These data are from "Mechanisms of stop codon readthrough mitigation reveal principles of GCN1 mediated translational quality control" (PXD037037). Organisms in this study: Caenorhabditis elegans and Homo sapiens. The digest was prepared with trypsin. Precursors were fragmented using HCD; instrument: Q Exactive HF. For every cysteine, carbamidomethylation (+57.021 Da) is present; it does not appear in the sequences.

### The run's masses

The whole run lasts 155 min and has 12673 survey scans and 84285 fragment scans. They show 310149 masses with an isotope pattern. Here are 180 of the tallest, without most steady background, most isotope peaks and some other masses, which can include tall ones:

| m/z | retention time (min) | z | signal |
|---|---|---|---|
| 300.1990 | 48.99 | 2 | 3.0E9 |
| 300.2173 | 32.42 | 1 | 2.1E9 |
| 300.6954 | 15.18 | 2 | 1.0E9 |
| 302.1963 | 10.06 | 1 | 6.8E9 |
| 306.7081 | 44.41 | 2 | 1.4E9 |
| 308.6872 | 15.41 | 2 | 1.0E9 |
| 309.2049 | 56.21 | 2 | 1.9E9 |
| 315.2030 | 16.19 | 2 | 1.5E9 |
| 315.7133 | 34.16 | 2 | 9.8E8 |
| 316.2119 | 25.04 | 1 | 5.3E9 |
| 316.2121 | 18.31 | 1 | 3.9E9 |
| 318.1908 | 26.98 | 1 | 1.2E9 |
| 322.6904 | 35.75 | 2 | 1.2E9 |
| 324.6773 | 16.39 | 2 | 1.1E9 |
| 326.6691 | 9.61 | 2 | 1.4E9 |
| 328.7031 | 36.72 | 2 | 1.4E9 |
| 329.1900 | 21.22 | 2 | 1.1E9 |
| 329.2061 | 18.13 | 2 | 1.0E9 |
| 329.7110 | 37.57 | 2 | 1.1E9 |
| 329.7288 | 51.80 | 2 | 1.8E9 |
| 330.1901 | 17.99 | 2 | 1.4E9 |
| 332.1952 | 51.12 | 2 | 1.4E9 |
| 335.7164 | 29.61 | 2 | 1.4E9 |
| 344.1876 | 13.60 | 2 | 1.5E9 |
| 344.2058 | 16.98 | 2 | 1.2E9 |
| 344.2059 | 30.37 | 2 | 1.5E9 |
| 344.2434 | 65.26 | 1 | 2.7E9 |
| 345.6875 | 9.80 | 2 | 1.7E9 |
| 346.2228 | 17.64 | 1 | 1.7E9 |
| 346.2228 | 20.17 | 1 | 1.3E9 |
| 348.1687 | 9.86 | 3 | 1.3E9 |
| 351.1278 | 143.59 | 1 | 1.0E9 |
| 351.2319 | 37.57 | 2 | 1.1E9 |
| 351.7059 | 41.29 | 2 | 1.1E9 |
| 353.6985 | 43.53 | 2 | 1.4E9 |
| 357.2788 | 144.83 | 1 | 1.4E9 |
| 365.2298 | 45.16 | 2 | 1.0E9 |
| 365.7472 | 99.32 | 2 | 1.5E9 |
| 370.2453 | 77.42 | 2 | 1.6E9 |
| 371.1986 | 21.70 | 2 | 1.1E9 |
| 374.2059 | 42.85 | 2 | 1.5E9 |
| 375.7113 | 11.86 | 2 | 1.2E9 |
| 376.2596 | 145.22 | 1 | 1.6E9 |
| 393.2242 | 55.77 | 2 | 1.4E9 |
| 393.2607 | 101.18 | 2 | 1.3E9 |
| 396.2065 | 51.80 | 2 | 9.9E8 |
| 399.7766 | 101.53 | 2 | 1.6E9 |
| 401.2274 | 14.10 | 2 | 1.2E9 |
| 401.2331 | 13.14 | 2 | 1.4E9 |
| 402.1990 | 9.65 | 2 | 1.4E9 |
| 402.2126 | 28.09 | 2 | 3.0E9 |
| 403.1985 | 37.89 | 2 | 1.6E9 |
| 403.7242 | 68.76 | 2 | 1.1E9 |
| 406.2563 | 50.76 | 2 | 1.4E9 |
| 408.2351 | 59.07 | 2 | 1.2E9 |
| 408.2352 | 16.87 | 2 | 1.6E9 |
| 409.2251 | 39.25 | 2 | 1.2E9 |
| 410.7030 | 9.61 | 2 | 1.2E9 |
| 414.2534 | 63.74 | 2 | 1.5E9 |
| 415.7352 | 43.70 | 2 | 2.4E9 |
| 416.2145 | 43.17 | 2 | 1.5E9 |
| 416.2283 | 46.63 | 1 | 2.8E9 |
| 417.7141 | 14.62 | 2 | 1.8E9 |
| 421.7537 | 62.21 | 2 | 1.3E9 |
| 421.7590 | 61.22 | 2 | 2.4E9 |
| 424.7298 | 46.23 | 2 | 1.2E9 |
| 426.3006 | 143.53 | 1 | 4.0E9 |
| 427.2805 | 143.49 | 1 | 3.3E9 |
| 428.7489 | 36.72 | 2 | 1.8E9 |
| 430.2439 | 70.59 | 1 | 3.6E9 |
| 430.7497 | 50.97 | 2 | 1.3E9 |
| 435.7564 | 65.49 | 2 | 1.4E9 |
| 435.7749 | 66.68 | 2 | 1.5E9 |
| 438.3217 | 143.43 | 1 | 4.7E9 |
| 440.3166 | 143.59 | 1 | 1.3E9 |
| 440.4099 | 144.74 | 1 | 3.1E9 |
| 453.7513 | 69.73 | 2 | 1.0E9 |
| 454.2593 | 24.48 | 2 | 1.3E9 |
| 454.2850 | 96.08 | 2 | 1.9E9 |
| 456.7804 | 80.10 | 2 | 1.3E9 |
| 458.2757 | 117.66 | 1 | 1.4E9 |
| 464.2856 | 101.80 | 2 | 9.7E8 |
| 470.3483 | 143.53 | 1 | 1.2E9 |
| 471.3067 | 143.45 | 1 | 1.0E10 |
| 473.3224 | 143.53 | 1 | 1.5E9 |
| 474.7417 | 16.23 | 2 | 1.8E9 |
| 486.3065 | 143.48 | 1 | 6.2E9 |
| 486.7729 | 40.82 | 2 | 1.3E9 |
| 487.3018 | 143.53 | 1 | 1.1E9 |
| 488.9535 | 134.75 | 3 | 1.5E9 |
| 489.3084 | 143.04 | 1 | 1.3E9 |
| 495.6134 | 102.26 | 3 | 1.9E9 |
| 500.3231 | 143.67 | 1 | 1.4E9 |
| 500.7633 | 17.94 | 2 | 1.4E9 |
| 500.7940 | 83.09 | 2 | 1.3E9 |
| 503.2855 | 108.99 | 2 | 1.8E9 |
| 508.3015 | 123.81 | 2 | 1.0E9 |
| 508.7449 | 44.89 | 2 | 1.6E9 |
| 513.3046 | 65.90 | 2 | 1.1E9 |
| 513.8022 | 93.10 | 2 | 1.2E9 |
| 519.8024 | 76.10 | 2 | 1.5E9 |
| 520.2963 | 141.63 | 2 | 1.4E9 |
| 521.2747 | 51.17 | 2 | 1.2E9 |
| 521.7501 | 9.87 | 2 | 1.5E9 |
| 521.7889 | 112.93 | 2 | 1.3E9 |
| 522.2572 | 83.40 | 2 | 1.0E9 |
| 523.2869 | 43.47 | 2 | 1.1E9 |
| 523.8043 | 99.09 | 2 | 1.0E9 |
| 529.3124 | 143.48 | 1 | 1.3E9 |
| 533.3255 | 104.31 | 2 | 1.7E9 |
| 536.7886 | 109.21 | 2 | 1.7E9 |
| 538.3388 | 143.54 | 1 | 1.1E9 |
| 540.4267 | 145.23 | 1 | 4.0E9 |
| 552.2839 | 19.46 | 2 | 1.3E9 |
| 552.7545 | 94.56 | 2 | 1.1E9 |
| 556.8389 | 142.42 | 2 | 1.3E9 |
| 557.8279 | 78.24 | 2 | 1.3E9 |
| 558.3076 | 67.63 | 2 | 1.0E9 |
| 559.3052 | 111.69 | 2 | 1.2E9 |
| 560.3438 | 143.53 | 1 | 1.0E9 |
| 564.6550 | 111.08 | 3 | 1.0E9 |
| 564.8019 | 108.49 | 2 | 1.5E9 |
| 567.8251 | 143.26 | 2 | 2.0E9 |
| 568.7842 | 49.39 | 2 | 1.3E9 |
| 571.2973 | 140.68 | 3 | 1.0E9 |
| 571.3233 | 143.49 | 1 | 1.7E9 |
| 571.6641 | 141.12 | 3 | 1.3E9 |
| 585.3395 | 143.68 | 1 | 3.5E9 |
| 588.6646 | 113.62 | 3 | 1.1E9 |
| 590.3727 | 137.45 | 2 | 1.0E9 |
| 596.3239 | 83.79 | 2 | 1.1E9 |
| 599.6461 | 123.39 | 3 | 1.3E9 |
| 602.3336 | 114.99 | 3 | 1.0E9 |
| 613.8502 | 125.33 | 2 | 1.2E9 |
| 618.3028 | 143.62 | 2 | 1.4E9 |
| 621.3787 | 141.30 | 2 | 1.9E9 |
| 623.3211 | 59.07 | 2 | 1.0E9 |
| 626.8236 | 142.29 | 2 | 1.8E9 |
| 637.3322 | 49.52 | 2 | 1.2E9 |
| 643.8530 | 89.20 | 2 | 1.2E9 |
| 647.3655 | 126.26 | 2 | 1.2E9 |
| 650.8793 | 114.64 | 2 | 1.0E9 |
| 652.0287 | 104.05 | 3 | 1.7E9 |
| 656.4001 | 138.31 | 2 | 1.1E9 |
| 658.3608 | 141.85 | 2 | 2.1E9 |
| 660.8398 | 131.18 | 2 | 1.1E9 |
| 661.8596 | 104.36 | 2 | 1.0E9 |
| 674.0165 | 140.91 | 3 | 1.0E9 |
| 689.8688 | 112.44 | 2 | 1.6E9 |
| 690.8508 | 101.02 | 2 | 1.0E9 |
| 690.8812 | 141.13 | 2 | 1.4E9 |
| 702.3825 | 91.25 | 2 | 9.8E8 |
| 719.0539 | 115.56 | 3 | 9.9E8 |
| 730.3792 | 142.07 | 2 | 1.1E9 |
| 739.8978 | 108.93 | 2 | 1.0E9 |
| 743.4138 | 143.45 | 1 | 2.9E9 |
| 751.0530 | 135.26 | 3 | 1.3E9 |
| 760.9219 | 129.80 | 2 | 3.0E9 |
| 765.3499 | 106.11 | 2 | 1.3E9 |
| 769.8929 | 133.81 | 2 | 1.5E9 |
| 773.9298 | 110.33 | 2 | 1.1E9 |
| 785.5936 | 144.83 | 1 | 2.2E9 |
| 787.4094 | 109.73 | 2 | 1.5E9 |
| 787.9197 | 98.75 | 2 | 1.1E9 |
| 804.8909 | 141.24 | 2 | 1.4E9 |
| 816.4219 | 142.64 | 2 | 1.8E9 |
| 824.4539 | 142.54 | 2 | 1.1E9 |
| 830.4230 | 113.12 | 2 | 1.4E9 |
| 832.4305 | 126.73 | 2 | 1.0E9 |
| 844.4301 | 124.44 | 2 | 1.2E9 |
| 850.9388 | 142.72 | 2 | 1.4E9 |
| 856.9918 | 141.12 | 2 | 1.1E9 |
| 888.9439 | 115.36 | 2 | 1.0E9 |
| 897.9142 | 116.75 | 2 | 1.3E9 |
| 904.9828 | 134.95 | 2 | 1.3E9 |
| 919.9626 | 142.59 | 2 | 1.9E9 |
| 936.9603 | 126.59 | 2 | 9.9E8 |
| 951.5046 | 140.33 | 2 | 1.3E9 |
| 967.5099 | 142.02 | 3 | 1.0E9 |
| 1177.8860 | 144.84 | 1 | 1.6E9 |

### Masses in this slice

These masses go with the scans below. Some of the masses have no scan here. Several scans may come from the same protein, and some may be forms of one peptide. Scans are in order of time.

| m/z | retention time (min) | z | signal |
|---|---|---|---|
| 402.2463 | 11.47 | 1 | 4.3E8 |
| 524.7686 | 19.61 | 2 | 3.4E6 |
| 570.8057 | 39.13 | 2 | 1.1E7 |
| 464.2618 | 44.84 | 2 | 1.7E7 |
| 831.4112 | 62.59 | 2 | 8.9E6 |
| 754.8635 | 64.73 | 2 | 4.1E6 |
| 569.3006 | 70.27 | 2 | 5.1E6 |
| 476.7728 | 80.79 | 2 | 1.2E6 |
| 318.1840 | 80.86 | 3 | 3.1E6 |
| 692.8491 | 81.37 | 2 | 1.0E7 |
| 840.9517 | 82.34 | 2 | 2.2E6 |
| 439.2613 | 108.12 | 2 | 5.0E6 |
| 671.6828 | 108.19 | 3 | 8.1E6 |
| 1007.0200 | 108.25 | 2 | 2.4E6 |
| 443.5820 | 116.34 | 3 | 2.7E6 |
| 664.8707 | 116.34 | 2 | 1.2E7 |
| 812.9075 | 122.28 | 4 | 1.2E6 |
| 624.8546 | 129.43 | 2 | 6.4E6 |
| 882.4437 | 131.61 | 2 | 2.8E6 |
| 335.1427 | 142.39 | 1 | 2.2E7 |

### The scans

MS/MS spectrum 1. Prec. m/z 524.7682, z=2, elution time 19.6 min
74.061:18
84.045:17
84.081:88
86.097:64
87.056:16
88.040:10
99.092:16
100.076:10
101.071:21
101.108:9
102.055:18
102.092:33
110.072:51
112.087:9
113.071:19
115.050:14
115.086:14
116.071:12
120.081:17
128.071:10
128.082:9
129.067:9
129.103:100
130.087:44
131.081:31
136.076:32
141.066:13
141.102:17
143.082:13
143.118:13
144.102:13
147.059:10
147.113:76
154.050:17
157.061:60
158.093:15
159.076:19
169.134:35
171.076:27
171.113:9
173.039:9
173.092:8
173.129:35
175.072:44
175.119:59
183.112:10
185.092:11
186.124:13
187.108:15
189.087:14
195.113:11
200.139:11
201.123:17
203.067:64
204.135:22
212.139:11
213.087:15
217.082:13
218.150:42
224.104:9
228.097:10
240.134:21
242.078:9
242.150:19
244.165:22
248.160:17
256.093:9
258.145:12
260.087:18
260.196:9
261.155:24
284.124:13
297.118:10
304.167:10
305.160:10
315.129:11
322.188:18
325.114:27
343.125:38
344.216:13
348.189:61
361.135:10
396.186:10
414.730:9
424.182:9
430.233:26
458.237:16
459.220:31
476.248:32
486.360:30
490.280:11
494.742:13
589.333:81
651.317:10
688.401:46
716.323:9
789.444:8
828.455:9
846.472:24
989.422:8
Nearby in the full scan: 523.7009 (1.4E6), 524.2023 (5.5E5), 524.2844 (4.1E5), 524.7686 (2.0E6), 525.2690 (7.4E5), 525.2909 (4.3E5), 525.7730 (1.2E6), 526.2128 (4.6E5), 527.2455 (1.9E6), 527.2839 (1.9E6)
Peptide matches:
1. SDGTVIQSGGK: 0.99
Protein: Kettin homolog (ketn-1, V6CLP5)
What each peak is:
74.061 immonium T
84.045 immonium Q-NH3
84.081 immonium K-NH3
86.097 immonium L/I
88.040 immonium D
101.071 immonium Q
101.108 immonium K
129.103 y1-H2O
130.087 y1-NH3
147.113 y1
175.072 a2
186.124 y2-H2O
187.108 y2-NH3
203.067 b2
204.135 y2
240.134 internal-GTV-H2O
242.078 b3-H2O
258.145 internal-GTV
260.087 b3
261.155 y3
343.125 b4-H2O
348.189 y4
361.135 b4
414.730 y9-H2O++
458.237 y5-H2O
459.220 y5-NH3
476.248 y5
589.333 y6
688.401 y7
789.444 y8
828.455 y9-H2O
846.472 y9

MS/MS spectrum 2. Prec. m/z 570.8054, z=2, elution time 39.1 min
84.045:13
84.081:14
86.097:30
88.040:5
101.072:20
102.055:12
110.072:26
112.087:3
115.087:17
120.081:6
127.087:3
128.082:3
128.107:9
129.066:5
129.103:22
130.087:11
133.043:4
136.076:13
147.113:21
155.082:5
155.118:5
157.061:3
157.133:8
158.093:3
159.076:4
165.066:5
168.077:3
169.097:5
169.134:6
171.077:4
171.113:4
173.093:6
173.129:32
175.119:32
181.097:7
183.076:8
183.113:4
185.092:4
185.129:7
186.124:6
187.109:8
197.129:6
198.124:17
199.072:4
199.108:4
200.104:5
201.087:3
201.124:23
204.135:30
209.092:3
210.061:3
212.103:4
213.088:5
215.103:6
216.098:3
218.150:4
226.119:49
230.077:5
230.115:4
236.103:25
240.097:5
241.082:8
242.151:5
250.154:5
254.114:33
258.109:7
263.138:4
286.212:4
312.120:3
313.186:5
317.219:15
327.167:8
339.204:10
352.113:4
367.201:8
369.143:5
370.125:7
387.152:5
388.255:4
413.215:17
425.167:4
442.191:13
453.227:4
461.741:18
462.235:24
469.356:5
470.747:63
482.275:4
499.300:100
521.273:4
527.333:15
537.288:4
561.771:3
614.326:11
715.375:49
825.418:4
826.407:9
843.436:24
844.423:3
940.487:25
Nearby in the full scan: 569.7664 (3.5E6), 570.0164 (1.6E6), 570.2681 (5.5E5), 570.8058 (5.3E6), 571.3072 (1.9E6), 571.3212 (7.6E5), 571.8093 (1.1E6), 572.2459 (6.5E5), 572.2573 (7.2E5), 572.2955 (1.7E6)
Peptide matches:
1. VTPQTDPNLR: 0.99
Protein: Kettin homolog (ketn-1, V6CLP5)
What each peak is:
84.045 immonium Q-NH3
86.097 immonium L/I
88.040 immonium D
101.072 immonium Q
112.087 immonium R-NH3
158.093 y1-NH3
171.113 internal-TP-CO
173.129 a2
175.119 y1
181.097 internal-TP-H2O
183.113 b2-H2O
185.092 internal-DP-CO
198.124 internal-PQ-CO
199.108 internal-TP
201.124 b2
212.103 internal-PN
213.088 internal-DP
226.119 internal-PQ
230.115 internal-QT
327.167 internal-TPQ
413.215 y7-H2O++
442.191 internal-PQTD
461.741 y8-H2O++
462.235 y8-NH3++
470.747 y8++
482.275 y4-NH3
499.300 y4
521.273 y9++
614.326 y5
715.375 y6
825.418 y7-H2O
826.407 y7-NH3
843.436 y7
940.487 y8

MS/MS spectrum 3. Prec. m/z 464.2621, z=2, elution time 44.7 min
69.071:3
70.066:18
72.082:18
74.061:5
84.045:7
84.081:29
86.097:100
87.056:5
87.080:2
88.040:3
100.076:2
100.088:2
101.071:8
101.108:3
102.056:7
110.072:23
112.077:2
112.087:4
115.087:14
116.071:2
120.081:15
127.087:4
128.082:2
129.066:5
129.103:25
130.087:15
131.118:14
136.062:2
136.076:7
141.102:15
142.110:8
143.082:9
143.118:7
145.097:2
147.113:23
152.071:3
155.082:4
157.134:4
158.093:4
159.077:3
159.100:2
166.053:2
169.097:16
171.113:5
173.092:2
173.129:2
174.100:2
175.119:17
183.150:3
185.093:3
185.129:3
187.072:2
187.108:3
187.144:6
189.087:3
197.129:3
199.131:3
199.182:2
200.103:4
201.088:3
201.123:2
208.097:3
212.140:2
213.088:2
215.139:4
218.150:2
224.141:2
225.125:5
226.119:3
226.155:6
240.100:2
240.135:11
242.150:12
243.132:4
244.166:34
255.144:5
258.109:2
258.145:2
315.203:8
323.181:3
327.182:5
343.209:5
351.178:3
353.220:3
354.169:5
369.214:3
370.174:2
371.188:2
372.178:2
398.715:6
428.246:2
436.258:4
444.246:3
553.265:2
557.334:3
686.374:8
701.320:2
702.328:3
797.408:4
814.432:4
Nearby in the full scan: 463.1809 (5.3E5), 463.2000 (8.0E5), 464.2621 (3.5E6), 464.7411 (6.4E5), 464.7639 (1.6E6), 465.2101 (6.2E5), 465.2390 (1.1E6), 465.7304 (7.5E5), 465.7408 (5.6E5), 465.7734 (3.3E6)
Peptide matches:
1. IQELEAPK: 0.50
2. IQEIEAPK: 0.50
Protein: Kettin homolog (ketn-1, V6CLP5)
What each peak is for the leading candidate:
70.066 immonium P
84.045 immonium E-H2O
84.081 immonium K-NH3
86.097 immonium L/I
101.071 immonium Q
101.108 immonium K
102.056 immonium E
129.103 y1-H2O
130.087 y1-NH3
147.113 y1
224.141 b2-H2O
225.125 b2-NH3
226.155 y2-H2O
242.150 b2
244.166 y2
315.203 y3
354.169 b3-NH3
371.188 b3
372.178 internal-ELE
398.715 y7-H2O++
444.246 y4
557.334 y5
686.374 y6
797.408 y7-NH3
814.432 y7

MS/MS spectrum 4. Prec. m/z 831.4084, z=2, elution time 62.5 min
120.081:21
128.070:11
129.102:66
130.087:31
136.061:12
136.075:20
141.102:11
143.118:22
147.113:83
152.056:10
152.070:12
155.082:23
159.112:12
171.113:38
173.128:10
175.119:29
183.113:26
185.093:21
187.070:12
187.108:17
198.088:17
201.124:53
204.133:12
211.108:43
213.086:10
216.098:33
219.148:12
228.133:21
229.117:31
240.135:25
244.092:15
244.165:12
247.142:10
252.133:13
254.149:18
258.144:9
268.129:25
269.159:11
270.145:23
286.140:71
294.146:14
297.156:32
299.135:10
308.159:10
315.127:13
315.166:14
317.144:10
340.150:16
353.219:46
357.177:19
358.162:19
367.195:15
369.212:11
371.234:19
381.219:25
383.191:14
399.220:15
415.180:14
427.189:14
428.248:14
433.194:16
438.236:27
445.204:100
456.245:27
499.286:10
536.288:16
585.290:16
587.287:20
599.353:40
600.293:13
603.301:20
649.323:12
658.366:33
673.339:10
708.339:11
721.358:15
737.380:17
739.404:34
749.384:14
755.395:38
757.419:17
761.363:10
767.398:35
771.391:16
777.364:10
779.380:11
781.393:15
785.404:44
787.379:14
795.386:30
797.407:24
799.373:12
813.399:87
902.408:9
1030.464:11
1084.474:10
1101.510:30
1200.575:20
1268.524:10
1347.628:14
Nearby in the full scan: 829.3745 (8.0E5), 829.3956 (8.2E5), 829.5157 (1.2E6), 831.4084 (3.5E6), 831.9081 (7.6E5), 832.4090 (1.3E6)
Peptide matches:
1. GASVFVAQDNHFQNK: 0.98
Protein: AB hydrolase-1 domain-containing protein (CELE_Y73C8B.3, Q9N4E2)
What each peak is:
120.081 immonium F
129.102 y1-H2O
130.087 y1-NH3
147.113 y1
198.088 b3-H2O
216.098 b3
297.156 b4-H2O
315.166 b4
536.288 y4
673.339 y5
787.379 y6
902.408 y7
1030.464 y8
1084.474 y9-NH3
1101.510 y9
1200.575 y10
1347.628 y11

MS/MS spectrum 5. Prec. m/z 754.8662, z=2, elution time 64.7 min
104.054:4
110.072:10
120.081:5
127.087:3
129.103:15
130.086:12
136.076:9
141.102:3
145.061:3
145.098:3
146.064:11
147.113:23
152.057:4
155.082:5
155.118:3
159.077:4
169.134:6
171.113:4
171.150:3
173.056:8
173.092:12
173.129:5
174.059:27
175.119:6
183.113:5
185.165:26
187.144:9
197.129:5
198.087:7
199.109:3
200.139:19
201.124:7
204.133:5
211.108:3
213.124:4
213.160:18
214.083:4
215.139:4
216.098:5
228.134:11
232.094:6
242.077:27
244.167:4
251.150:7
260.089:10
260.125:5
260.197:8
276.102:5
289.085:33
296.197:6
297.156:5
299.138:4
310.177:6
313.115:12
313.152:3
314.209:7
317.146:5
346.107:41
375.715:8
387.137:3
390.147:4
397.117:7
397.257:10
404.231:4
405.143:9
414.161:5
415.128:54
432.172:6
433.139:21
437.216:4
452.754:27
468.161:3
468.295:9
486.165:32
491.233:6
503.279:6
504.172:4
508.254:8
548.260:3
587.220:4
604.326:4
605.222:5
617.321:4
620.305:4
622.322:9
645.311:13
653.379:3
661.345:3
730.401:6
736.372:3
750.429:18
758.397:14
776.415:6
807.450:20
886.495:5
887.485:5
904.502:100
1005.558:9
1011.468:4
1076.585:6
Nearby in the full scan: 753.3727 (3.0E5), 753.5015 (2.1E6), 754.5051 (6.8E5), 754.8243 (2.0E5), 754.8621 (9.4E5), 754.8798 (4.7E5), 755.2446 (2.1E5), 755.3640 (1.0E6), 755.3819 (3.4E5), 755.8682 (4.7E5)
Peptide matches:
1. [+42.0106]-MDGSATPGPGQAHLK: 0.99
Protein: DNA-directed RNA polymerases I, II, and III subunit RPABC4 (rpb-12, Q9U3I0)
What each peak is:
104.054 immonium M
110.072 immonium H
127.087 internal-PG-CO
129.103 y1-H2O
130.086 y1-NH3
145.061 internal-GS
145.098 internal-AT-CO
146.064 a1
147.113 y1
155.082 internal-PG
159.077 internal-SA
171.113 internal-TP-CO
173.056 internal-DG
173.092 internal-AT
174.059 b1
198.087 internal-GSA-H2O
199.109 internal-TP
216.098 internal-GSA
242.077 internal-DGS-H2O
251.150 internal-HL
260.089 internal-DGS
260.125 internal-SAT
260.197 y2
289.085 b2
317.146 internal-GSAT
346.107 b3
375.715 y7++
397.257 y3
404.231 y8++
405.143 a4
415.128 b4-H2O
433.139 b4
437.216 internal-PGPGQ
452.754 y9++
468.295 y4
486.165 b5-H2O
491.233 internal-PGQAH
503.279 y10++
504.172 b5
508.254 internal-PGPGQA
587.220 b6-H2O
605.222 b6
653.379 y6
750.429 y7
807.450 y8
887.485 y9-NH3
904.502 y9
1005.558 y10
1076.585 y11

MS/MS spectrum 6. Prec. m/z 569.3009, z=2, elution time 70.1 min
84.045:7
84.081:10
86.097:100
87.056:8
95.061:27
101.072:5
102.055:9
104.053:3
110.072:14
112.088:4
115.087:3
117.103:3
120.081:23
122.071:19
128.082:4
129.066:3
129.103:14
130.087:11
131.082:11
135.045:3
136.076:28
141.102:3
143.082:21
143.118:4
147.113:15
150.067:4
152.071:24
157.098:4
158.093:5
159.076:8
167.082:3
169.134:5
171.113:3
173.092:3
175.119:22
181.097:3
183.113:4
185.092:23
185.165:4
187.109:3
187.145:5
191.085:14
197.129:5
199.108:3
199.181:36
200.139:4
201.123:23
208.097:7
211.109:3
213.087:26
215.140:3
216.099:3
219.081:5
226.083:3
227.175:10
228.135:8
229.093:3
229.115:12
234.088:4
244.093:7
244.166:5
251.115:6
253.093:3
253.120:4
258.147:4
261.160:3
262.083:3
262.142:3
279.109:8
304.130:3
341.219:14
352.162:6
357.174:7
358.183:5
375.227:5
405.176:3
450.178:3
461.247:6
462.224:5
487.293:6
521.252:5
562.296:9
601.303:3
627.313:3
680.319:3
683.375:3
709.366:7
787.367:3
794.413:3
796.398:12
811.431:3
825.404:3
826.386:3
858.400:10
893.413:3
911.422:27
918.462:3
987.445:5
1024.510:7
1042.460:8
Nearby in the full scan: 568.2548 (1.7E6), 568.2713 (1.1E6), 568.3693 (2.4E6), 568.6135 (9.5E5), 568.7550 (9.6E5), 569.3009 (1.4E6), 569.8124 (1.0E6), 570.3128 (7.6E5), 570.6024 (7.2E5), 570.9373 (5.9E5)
Peptide matches:
1. ILDSFTGTQR: 0.99
Protein: AB hydrolase-1 domain-containing protein (CELE_Y73C8B.3, Q9N4E2)
What each peak is:
84.045 immonium Q-NH3
86.097 immonium L/I
101.072 immonium Q
112.088 immonium R-NH3
120.081 immonium F
158.093 y1-NH3
175.119 y1
199.181 a2
227.175 b2
461.247 y4
562.296 y5
709.366 y6
796.398 y7
893.413 y8-H2O
911.422 y8
1024.510 y9

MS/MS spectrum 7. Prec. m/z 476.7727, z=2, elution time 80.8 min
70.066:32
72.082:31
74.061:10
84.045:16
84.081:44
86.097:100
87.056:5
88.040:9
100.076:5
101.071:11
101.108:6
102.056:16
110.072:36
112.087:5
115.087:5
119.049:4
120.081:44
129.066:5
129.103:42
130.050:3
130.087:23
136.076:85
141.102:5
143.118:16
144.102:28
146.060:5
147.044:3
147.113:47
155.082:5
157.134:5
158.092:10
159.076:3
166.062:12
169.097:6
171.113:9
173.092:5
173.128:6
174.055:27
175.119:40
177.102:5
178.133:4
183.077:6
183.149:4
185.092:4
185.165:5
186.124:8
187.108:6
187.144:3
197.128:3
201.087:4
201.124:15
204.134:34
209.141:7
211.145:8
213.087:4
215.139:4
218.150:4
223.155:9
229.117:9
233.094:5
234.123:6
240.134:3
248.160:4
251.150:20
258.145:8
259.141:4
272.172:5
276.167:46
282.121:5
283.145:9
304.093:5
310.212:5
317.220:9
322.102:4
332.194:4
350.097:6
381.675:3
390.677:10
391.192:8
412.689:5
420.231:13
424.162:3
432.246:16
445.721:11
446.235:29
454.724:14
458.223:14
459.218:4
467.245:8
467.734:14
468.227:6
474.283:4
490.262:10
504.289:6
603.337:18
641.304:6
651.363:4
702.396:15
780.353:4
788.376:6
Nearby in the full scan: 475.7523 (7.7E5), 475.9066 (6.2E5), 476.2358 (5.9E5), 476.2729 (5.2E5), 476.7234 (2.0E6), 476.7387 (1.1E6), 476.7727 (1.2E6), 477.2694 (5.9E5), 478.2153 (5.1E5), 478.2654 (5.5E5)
Peptide matches:
1. LHVEWLR: 0.95
Protein: Kettin homolog (ketn-1, V6CLP5)
What each peak is:
72.082 immonium V
84.045 immonium E-H2O
86.097 immonium L/I
102.056 immonium E
110.072 immonium H
112.087 immonium R-NH3
158.092 y1-NH3
175.119 y1
223.155 a2
240.134 b4++
251.150 b2
420.231 y6++
474.283 y3
702.396 y5

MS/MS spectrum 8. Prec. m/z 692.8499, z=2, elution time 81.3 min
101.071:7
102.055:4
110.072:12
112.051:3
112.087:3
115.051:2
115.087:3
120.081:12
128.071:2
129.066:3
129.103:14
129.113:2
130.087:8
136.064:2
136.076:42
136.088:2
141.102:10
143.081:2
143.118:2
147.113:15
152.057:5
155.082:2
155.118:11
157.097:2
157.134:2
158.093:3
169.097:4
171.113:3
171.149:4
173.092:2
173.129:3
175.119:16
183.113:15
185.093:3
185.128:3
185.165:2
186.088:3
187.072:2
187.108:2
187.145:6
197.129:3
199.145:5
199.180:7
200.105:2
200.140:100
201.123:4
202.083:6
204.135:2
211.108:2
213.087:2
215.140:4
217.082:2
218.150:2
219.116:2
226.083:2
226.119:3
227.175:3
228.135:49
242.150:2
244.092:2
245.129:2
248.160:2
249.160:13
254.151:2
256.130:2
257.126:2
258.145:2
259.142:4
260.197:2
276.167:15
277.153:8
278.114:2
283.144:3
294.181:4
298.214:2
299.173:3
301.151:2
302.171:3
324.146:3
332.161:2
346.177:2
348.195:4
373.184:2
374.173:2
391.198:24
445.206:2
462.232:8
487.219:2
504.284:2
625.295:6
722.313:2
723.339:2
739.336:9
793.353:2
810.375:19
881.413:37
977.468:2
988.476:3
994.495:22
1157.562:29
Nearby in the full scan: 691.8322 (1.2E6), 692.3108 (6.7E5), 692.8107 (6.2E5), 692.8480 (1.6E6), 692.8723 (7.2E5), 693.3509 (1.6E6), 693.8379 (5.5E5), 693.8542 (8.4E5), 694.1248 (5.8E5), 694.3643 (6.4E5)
Peptide matches: no peptide assigned

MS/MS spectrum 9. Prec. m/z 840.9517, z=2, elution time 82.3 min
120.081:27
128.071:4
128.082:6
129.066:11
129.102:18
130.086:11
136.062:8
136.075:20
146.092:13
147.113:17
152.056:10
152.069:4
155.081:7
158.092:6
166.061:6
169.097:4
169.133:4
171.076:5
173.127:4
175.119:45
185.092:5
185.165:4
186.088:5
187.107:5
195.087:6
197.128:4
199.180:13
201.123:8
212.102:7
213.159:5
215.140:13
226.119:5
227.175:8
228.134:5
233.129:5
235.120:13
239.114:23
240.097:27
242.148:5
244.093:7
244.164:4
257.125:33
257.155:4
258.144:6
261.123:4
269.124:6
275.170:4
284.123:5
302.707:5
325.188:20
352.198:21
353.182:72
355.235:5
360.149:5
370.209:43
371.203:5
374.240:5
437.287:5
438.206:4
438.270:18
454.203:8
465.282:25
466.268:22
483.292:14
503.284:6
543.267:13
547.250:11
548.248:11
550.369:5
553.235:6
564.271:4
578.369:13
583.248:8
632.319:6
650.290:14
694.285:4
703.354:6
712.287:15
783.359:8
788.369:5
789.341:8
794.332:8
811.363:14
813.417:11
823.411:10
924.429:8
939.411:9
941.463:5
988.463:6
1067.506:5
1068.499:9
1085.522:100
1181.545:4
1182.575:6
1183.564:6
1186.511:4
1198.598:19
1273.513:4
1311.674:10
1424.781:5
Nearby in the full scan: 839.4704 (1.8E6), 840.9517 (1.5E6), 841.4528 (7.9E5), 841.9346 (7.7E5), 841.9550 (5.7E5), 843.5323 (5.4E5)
Peptide matches:
1. QQLIIPGNNAEEVQK: 0.99
Protein: Acetyl-CoA carboxylase (pod-2, H2L0M0)
What each peak is:
129.102 y1-H2O
130.086 y1-NH3
147.113 y1
155.081 internal-PG
158.092 internal-NA-CO
186.088 internal-NA
199.180 internal-LI-CO
227.175 internal-LI
228.134 internal-VQ
239.114 b2-H2O
240.097 b2-NH3
242.148 internal-QL
257.125 b2
258.144 y2-NH3
269.124 internal-PGN
275.170 y2
352.198 b3-H2O
353.182 b3-NH3
355.235 internal-QLI
370.209 b3
374.240 y3
454.203 internal-PGNNA
465.282 b4-H2O
466.268 b4-NH3
483.292 b4
503.284 y4
543.267 y10++
578.369 b5-H2O
583.248 internal-PGNNAE
632.319 y5
703.354 y6
988.463 y9
1067.506 y10-H2O
1068.499 y10-NH3
1085.522 y10
1198.598 y11
1311.674 y12
1424.781 y13

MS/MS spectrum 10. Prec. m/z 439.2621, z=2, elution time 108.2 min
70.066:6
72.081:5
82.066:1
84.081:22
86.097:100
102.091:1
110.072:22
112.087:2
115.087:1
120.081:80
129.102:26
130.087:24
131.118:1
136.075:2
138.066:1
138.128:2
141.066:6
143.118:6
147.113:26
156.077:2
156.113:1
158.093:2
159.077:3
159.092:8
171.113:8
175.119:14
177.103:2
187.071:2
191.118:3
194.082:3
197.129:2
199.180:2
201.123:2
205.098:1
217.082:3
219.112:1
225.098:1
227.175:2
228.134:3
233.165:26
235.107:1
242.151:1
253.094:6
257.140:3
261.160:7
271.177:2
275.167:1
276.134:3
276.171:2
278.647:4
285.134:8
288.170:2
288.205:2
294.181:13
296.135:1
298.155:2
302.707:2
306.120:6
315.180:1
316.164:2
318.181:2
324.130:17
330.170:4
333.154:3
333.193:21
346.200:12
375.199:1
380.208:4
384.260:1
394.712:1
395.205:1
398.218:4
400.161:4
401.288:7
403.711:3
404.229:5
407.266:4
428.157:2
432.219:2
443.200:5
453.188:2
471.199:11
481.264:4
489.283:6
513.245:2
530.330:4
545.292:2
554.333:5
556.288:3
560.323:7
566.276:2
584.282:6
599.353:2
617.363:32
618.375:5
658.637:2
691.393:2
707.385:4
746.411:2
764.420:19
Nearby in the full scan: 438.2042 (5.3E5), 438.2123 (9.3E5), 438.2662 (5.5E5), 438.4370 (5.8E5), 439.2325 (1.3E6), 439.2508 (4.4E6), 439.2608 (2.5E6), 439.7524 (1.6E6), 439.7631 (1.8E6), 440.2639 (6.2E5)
Peptide matches:
1. LFSELLR: 0.90
Protein: Acetyl-CoA carboxylase (pod-2, H2L0M0)
What each peak is:
86.097 immonium L/I
112.087 immonium R-NH3
120.081 immonium F
158.093 y1-NH3
175.119 y1
199.180 internal-LL-CO
217.082 internal-SE
227.175 internal-LL
233.165 a2
235.107 internal-FS
261.160 b2
271.177 y2-NH3
288.205 y2
384.260 y3-NH3
401.288 y3
530.330 y4
599.353 y5-H2O
617.363 y5
Another precursor seems to contribute: LGFAGVWK, 2+, precursor 439.25. Ions: y1 147.113, b2 171.113, b3 318.181, y2 333.193, y4 489.283, y5 560.323, y6 707.385

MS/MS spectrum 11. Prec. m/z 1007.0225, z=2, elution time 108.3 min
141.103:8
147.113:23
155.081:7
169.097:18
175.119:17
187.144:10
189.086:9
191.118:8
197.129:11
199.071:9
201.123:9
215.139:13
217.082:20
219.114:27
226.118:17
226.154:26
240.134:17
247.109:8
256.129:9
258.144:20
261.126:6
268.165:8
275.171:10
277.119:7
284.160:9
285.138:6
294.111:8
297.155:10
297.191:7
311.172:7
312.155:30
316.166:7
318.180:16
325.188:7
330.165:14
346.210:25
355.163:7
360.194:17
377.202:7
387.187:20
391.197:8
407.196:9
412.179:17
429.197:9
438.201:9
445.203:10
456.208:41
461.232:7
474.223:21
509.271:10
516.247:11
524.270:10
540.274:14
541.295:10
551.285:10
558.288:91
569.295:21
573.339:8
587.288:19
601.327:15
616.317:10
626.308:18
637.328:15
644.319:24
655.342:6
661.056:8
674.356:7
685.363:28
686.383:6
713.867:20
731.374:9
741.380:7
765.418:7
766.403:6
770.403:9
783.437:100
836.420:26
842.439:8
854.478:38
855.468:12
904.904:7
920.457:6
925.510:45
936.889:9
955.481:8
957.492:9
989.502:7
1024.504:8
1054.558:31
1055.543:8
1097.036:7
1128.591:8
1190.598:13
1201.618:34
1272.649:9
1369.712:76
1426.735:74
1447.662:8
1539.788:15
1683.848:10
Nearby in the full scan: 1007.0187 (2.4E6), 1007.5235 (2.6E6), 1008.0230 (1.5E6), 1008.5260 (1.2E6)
Peptide matches:
1. DTLGSLGPAFEAAPKPDAQK: 0.99
Protein: Kettin homolog (ketn-1, V6CLP5)
What each peak is:
141.103 internal-PA-CO
147.113 y1
155.081 internal-GP
169.097 internal-PA
187.144 internal-TL-CO
189.086 a2
191.118 internal-AF-CO
197.129 internal-TL-H2O
199.071 b2-H2O
201.123 internal-SL
215.139 internal-TL
217.082 b2
219.114 internal-AF
226.118 internal-GPA
226.154 internal-PK
240.134 internal-AAP
258.144 y2-NH3
268.165 internal-LGP
275.171 y2
277.119 internal-FE
297.191 internal-APK
312.155 b3-H2O
316.166 internal-PAF
330.165 b3
346.210 y3
387.187 b4
456.208 b5-H2O
461.232 y4
474.223 b5
509.271 internal-PKPDA
516.247 internal-PAFEA
540.274 y5-H2O
558.288 y5
569.295 b6-H2O
626.308 b7-H2O
637.328 internal-PKPDAQ
644.319 b7
685.363 y13++
686.383 y6
713.867 y14++
741.380 b8
765.418 y7-H2O
766.403 y7-NH3
770.403 y15++
783.437 y7
842.439 y17++
854.478 y8
925.510 y9
1054.558 y10
1201.618 y11
1272.649 y12
1369.712 y13
1426.735 y14
1539.788 y15
1683.848 y17

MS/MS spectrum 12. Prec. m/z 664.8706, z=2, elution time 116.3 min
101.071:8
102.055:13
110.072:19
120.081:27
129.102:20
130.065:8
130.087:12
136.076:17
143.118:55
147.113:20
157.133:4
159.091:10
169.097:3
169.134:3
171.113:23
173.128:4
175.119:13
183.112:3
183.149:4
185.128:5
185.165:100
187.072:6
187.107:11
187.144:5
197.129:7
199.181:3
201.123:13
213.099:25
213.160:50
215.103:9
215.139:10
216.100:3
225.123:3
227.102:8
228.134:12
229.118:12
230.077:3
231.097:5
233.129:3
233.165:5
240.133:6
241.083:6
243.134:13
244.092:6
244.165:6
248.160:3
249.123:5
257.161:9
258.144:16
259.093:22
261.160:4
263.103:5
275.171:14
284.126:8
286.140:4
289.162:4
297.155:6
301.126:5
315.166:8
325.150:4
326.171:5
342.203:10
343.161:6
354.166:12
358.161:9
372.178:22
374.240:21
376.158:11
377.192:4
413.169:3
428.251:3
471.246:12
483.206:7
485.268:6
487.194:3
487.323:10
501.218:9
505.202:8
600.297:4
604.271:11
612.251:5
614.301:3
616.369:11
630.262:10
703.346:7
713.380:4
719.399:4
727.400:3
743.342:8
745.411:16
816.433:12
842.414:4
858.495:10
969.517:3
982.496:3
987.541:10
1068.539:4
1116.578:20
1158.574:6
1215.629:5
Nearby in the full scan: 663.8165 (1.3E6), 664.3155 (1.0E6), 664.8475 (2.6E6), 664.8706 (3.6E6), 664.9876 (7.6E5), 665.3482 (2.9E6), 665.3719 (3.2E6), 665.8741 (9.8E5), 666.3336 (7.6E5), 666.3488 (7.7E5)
Peptide matches:
1. IVEEIEEIVQK: 0.99
Protein: Kettin homolog (ketn-1, V6CLP5)
What each peak is:
101.071 immonium Q
102.055 immonium E
129.102 y1-H2O
130.087 y1-NH3
147.113 y1
185.165 a2
213.160 b2
257.161 y2-H2O
258.144 y2-NH3
275.171 y2
342.203 b3
354.166 internal-EEI-H2O
358.161 internal-VEE
372.178 internal-EEI
374.240 y3
471.246 b4
485.268 y8-H2O++
487.323 y4
501.218 internal-EEIE
616.369 y5
713.380 b6
727.400 y6-H2O
745.411 y6
842.414 b7
858.495 y7
969.517 y8-H2O
987.541 y8
1116.578 y9
1215.629 y10

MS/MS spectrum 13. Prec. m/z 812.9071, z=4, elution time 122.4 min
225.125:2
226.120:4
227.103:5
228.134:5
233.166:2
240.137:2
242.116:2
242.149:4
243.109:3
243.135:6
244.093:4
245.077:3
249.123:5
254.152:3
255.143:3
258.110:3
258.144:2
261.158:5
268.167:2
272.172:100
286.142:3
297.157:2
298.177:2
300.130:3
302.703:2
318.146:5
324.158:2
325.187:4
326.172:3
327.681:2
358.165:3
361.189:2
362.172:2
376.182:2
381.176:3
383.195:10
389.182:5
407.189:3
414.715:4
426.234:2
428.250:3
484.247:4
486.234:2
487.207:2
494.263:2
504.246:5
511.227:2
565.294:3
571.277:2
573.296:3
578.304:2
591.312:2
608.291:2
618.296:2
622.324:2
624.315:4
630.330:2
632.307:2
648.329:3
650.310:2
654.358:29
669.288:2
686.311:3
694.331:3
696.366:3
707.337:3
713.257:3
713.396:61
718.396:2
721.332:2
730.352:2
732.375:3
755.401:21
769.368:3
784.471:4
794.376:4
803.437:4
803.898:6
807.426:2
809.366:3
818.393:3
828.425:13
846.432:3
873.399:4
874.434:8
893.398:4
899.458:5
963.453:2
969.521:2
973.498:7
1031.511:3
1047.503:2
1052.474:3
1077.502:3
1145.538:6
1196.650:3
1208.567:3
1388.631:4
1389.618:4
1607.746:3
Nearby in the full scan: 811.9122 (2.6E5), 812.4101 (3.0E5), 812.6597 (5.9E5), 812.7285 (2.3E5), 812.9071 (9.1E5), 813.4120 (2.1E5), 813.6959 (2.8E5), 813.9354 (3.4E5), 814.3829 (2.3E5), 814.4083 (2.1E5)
Peptide matches:
1. FTSALAGPPELQEGQQAHLECQVTPVADPR isolated at M+2: 0.60
Protein: Kettin homolog (ketn-1, V6CLP5), if the peptide is right
What each peak is:
226.120 internal-AGP
242.149 internal-LAG
249.123 b2
255.143 y2-NH3
268.167 internal-PVA
272.172 y2
298.177 internal-VTP
318.146 b3-H2O
327.681 y6++
381.176 internal-GPPE
389.182 b4-H2O
407.189 b4
426.234 internal-QVTP
565.294 internal-PPELQ
573.296 b6-H2O
591.312 b6
630.330 b7-H2O
648.329 b7
654.358 y6
755.401 y7

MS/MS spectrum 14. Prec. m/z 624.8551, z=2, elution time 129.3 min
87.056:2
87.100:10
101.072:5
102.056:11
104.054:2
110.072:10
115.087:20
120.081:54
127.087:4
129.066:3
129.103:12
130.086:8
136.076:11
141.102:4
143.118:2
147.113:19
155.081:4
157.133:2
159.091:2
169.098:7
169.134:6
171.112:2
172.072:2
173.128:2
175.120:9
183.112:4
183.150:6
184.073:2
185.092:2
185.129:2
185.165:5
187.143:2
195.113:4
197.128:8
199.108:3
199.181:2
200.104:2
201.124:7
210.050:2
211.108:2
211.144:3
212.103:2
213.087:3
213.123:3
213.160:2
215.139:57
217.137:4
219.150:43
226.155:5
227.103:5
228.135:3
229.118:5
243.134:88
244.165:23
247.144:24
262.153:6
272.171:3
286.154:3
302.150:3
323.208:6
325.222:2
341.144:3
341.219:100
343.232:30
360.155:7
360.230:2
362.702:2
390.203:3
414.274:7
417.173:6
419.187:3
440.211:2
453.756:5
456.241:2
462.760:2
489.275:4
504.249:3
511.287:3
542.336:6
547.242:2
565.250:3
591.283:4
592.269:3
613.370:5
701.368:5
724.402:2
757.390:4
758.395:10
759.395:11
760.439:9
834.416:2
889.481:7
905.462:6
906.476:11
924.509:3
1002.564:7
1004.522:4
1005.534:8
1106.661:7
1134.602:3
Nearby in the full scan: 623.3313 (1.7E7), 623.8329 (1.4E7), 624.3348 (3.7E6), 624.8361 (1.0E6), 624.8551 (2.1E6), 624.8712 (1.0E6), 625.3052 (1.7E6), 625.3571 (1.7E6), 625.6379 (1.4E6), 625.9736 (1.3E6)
Peptide matches:
1. FVIEFAGAAPVK: 0.95
Protein: Kettin homolog (ketn-1, V6CLP5)
What each peak is:
102.056 immonium E
120.081 immonium F
129.103 y1-H2O
130.086 y1-NH3
147.113 y1
200.104 internal-AGA
219.150 a2
247.144 b2
325.222 y3-H2O
343.232 y3
360.230 b3
390.203 internal-IEF
414.274 y4
489.275 b4
542.336 y6
613.370 y7
760.439 y8
889.481 y9
906.476 b9
1002.564 y10

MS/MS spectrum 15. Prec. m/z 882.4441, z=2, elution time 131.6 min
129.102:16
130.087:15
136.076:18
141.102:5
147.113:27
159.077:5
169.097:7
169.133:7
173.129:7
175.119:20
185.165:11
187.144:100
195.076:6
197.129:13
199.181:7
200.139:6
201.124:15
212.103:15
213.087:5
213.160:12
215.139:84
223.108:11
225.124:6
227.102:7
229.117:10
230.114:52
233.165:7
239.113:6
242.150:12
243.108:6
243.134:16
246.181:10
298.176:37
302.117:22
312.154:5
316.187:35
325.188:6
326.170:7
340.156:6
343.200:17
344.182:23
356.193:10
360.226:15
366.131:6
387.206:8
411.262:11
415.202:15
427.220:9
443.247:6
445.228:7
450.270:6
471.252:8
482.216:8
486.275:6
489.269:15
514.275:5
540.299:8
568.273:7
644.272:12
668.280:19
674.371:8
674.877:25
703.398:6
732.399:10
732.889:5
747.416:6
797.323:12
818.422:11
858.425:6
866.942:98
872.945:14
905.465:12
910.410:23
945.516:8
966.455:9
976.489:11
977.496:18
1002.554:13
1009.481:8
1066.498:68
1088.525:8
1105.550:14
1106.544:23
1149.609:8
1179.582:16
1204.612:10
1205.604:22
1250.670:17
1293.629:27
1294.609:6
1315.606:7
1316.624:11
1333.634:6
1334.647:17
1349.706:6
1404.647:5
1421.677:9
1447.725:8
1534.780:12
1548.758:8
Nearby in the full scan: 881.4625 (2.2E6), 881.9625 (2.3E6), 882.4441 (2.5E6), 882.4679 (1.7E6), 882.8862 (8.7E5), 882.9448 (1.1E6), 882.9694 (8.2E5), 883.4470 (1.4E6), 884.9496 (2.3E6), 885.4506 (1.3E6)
Peptide matches:
1. TQLQNIGVLEGEFCR: 0.99
Protein: Kettin homolog (ketn-1, V6CLP5)
What each peak is:
175.119 y1
212.103 b2-H2O
213.087 b2-NH3
230.114 b2
325.188 b3-H2O
326.170 b3-NH3
343.200 b3
356.193 internal-LQN
471.252 b4
482.216 y3
568.273 b5-NH3
668.280 y5
797.323 y6
910.410 y7
1009.481 y8
1066.498 y9
1179.582 y10
1293.629 y11
1404.647 y12-NH3
1421.677 y12
1534.780 y13
Another precursor seems to contribute: TITLEVEASDTIENVK, 2+, precursor 881.46. Ions: y1 147.113, b2 215.139, y2 246.181, b3 316.187, y3 360.226, y4 489.269, y6 703.398, y7 818.422, y9 976.489, y11 1204.612

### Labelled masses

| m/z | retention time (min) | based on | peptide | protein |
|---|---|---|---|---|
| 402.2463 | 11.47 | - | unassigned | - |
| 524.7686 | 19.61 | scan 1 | SDGTVIQSGGK | ketn-1 |
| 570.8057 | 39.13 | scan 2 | VTPQTDPNLR | ketn-1 |
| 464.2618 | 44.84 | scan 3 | IQELEAPK (I or L uncertain) | ketn-1 |
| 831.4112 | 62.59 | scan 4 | GASVFVAQDNHFQNK | AB hydrolase-1 domain-containing protein (Q9N4E2) |
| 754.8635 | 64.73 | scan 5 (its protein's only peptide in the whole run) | [+42.0106]-MDGSATPGPGQAHLK | rpb-12 (rests on one peptide) |
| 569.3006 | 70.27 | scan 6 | ILDSFTGTQR | AB hydrolase-1 domain-containing protein (Q9N4E2) |
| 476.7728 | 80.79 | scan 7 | LHVEWLR | ketn-1 |
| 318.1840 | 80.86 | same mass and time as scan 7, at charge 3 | LHVEWLR | ketn-1 |
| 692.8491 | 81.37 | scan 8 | unassigned | - |
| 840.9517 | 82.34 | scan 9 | QQLIIPGNNAEEVQK | pod-2 |
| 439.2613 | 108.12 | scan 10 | LFSELLR | pod-2 |
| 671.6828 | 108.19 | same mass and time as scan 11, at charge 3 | DTLGSLGPAFEAAPKPDAQK | ketn-1 |
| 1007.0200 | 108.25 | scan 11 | DTLGSLGPAFEAAPKPDAQK | ketn-1 |
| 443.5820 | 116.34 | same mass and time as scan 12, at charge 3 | IVEEIEEIVQK | ketn-1 |
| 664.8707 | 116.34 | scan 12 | IVEEIEEIVQK | ketn-1 |
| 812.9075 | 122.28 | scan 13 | FTSALAGPPELQEGQQAHLECQVTPVADPR isolated at M+2 (uncertain) | ketn-1, if the peptide is right |
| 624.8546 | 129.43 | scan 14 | FVIEFAGAAPVK | ketn-1 |
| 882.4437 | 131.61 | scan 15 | TQLQNIGVLEGEFCR | ketn-1 |
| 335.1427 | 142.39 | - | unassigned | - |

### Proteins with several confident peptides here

- Scans 1, 2, 3, 7, 11, 12, 14 and 15: 8 peptides of Kettin homolog (ketn-1, V6CLP5). These scans cover residues 742-752, 1707-1714, 2414-2423, 2906-2916, 3854-3860, 3966-3980, 4218-4237 and 4565-4576 of its 4963 residues. Scan 13 may belong here too.
- Scans 4 and 6: 2 peptides of AB hydrolase-1 domain-containing protein (CELE_Y73C8B.3, Q9N4E2). These scans cover residues 280-304 of its 328 residues.
- Scans 9 and 10: 2 peptides of Acetyl-CoA carboxylase (pod-2, H2L0M0). These scans cover residues 1300-1314 and 2069-2075 of its 2165 residues.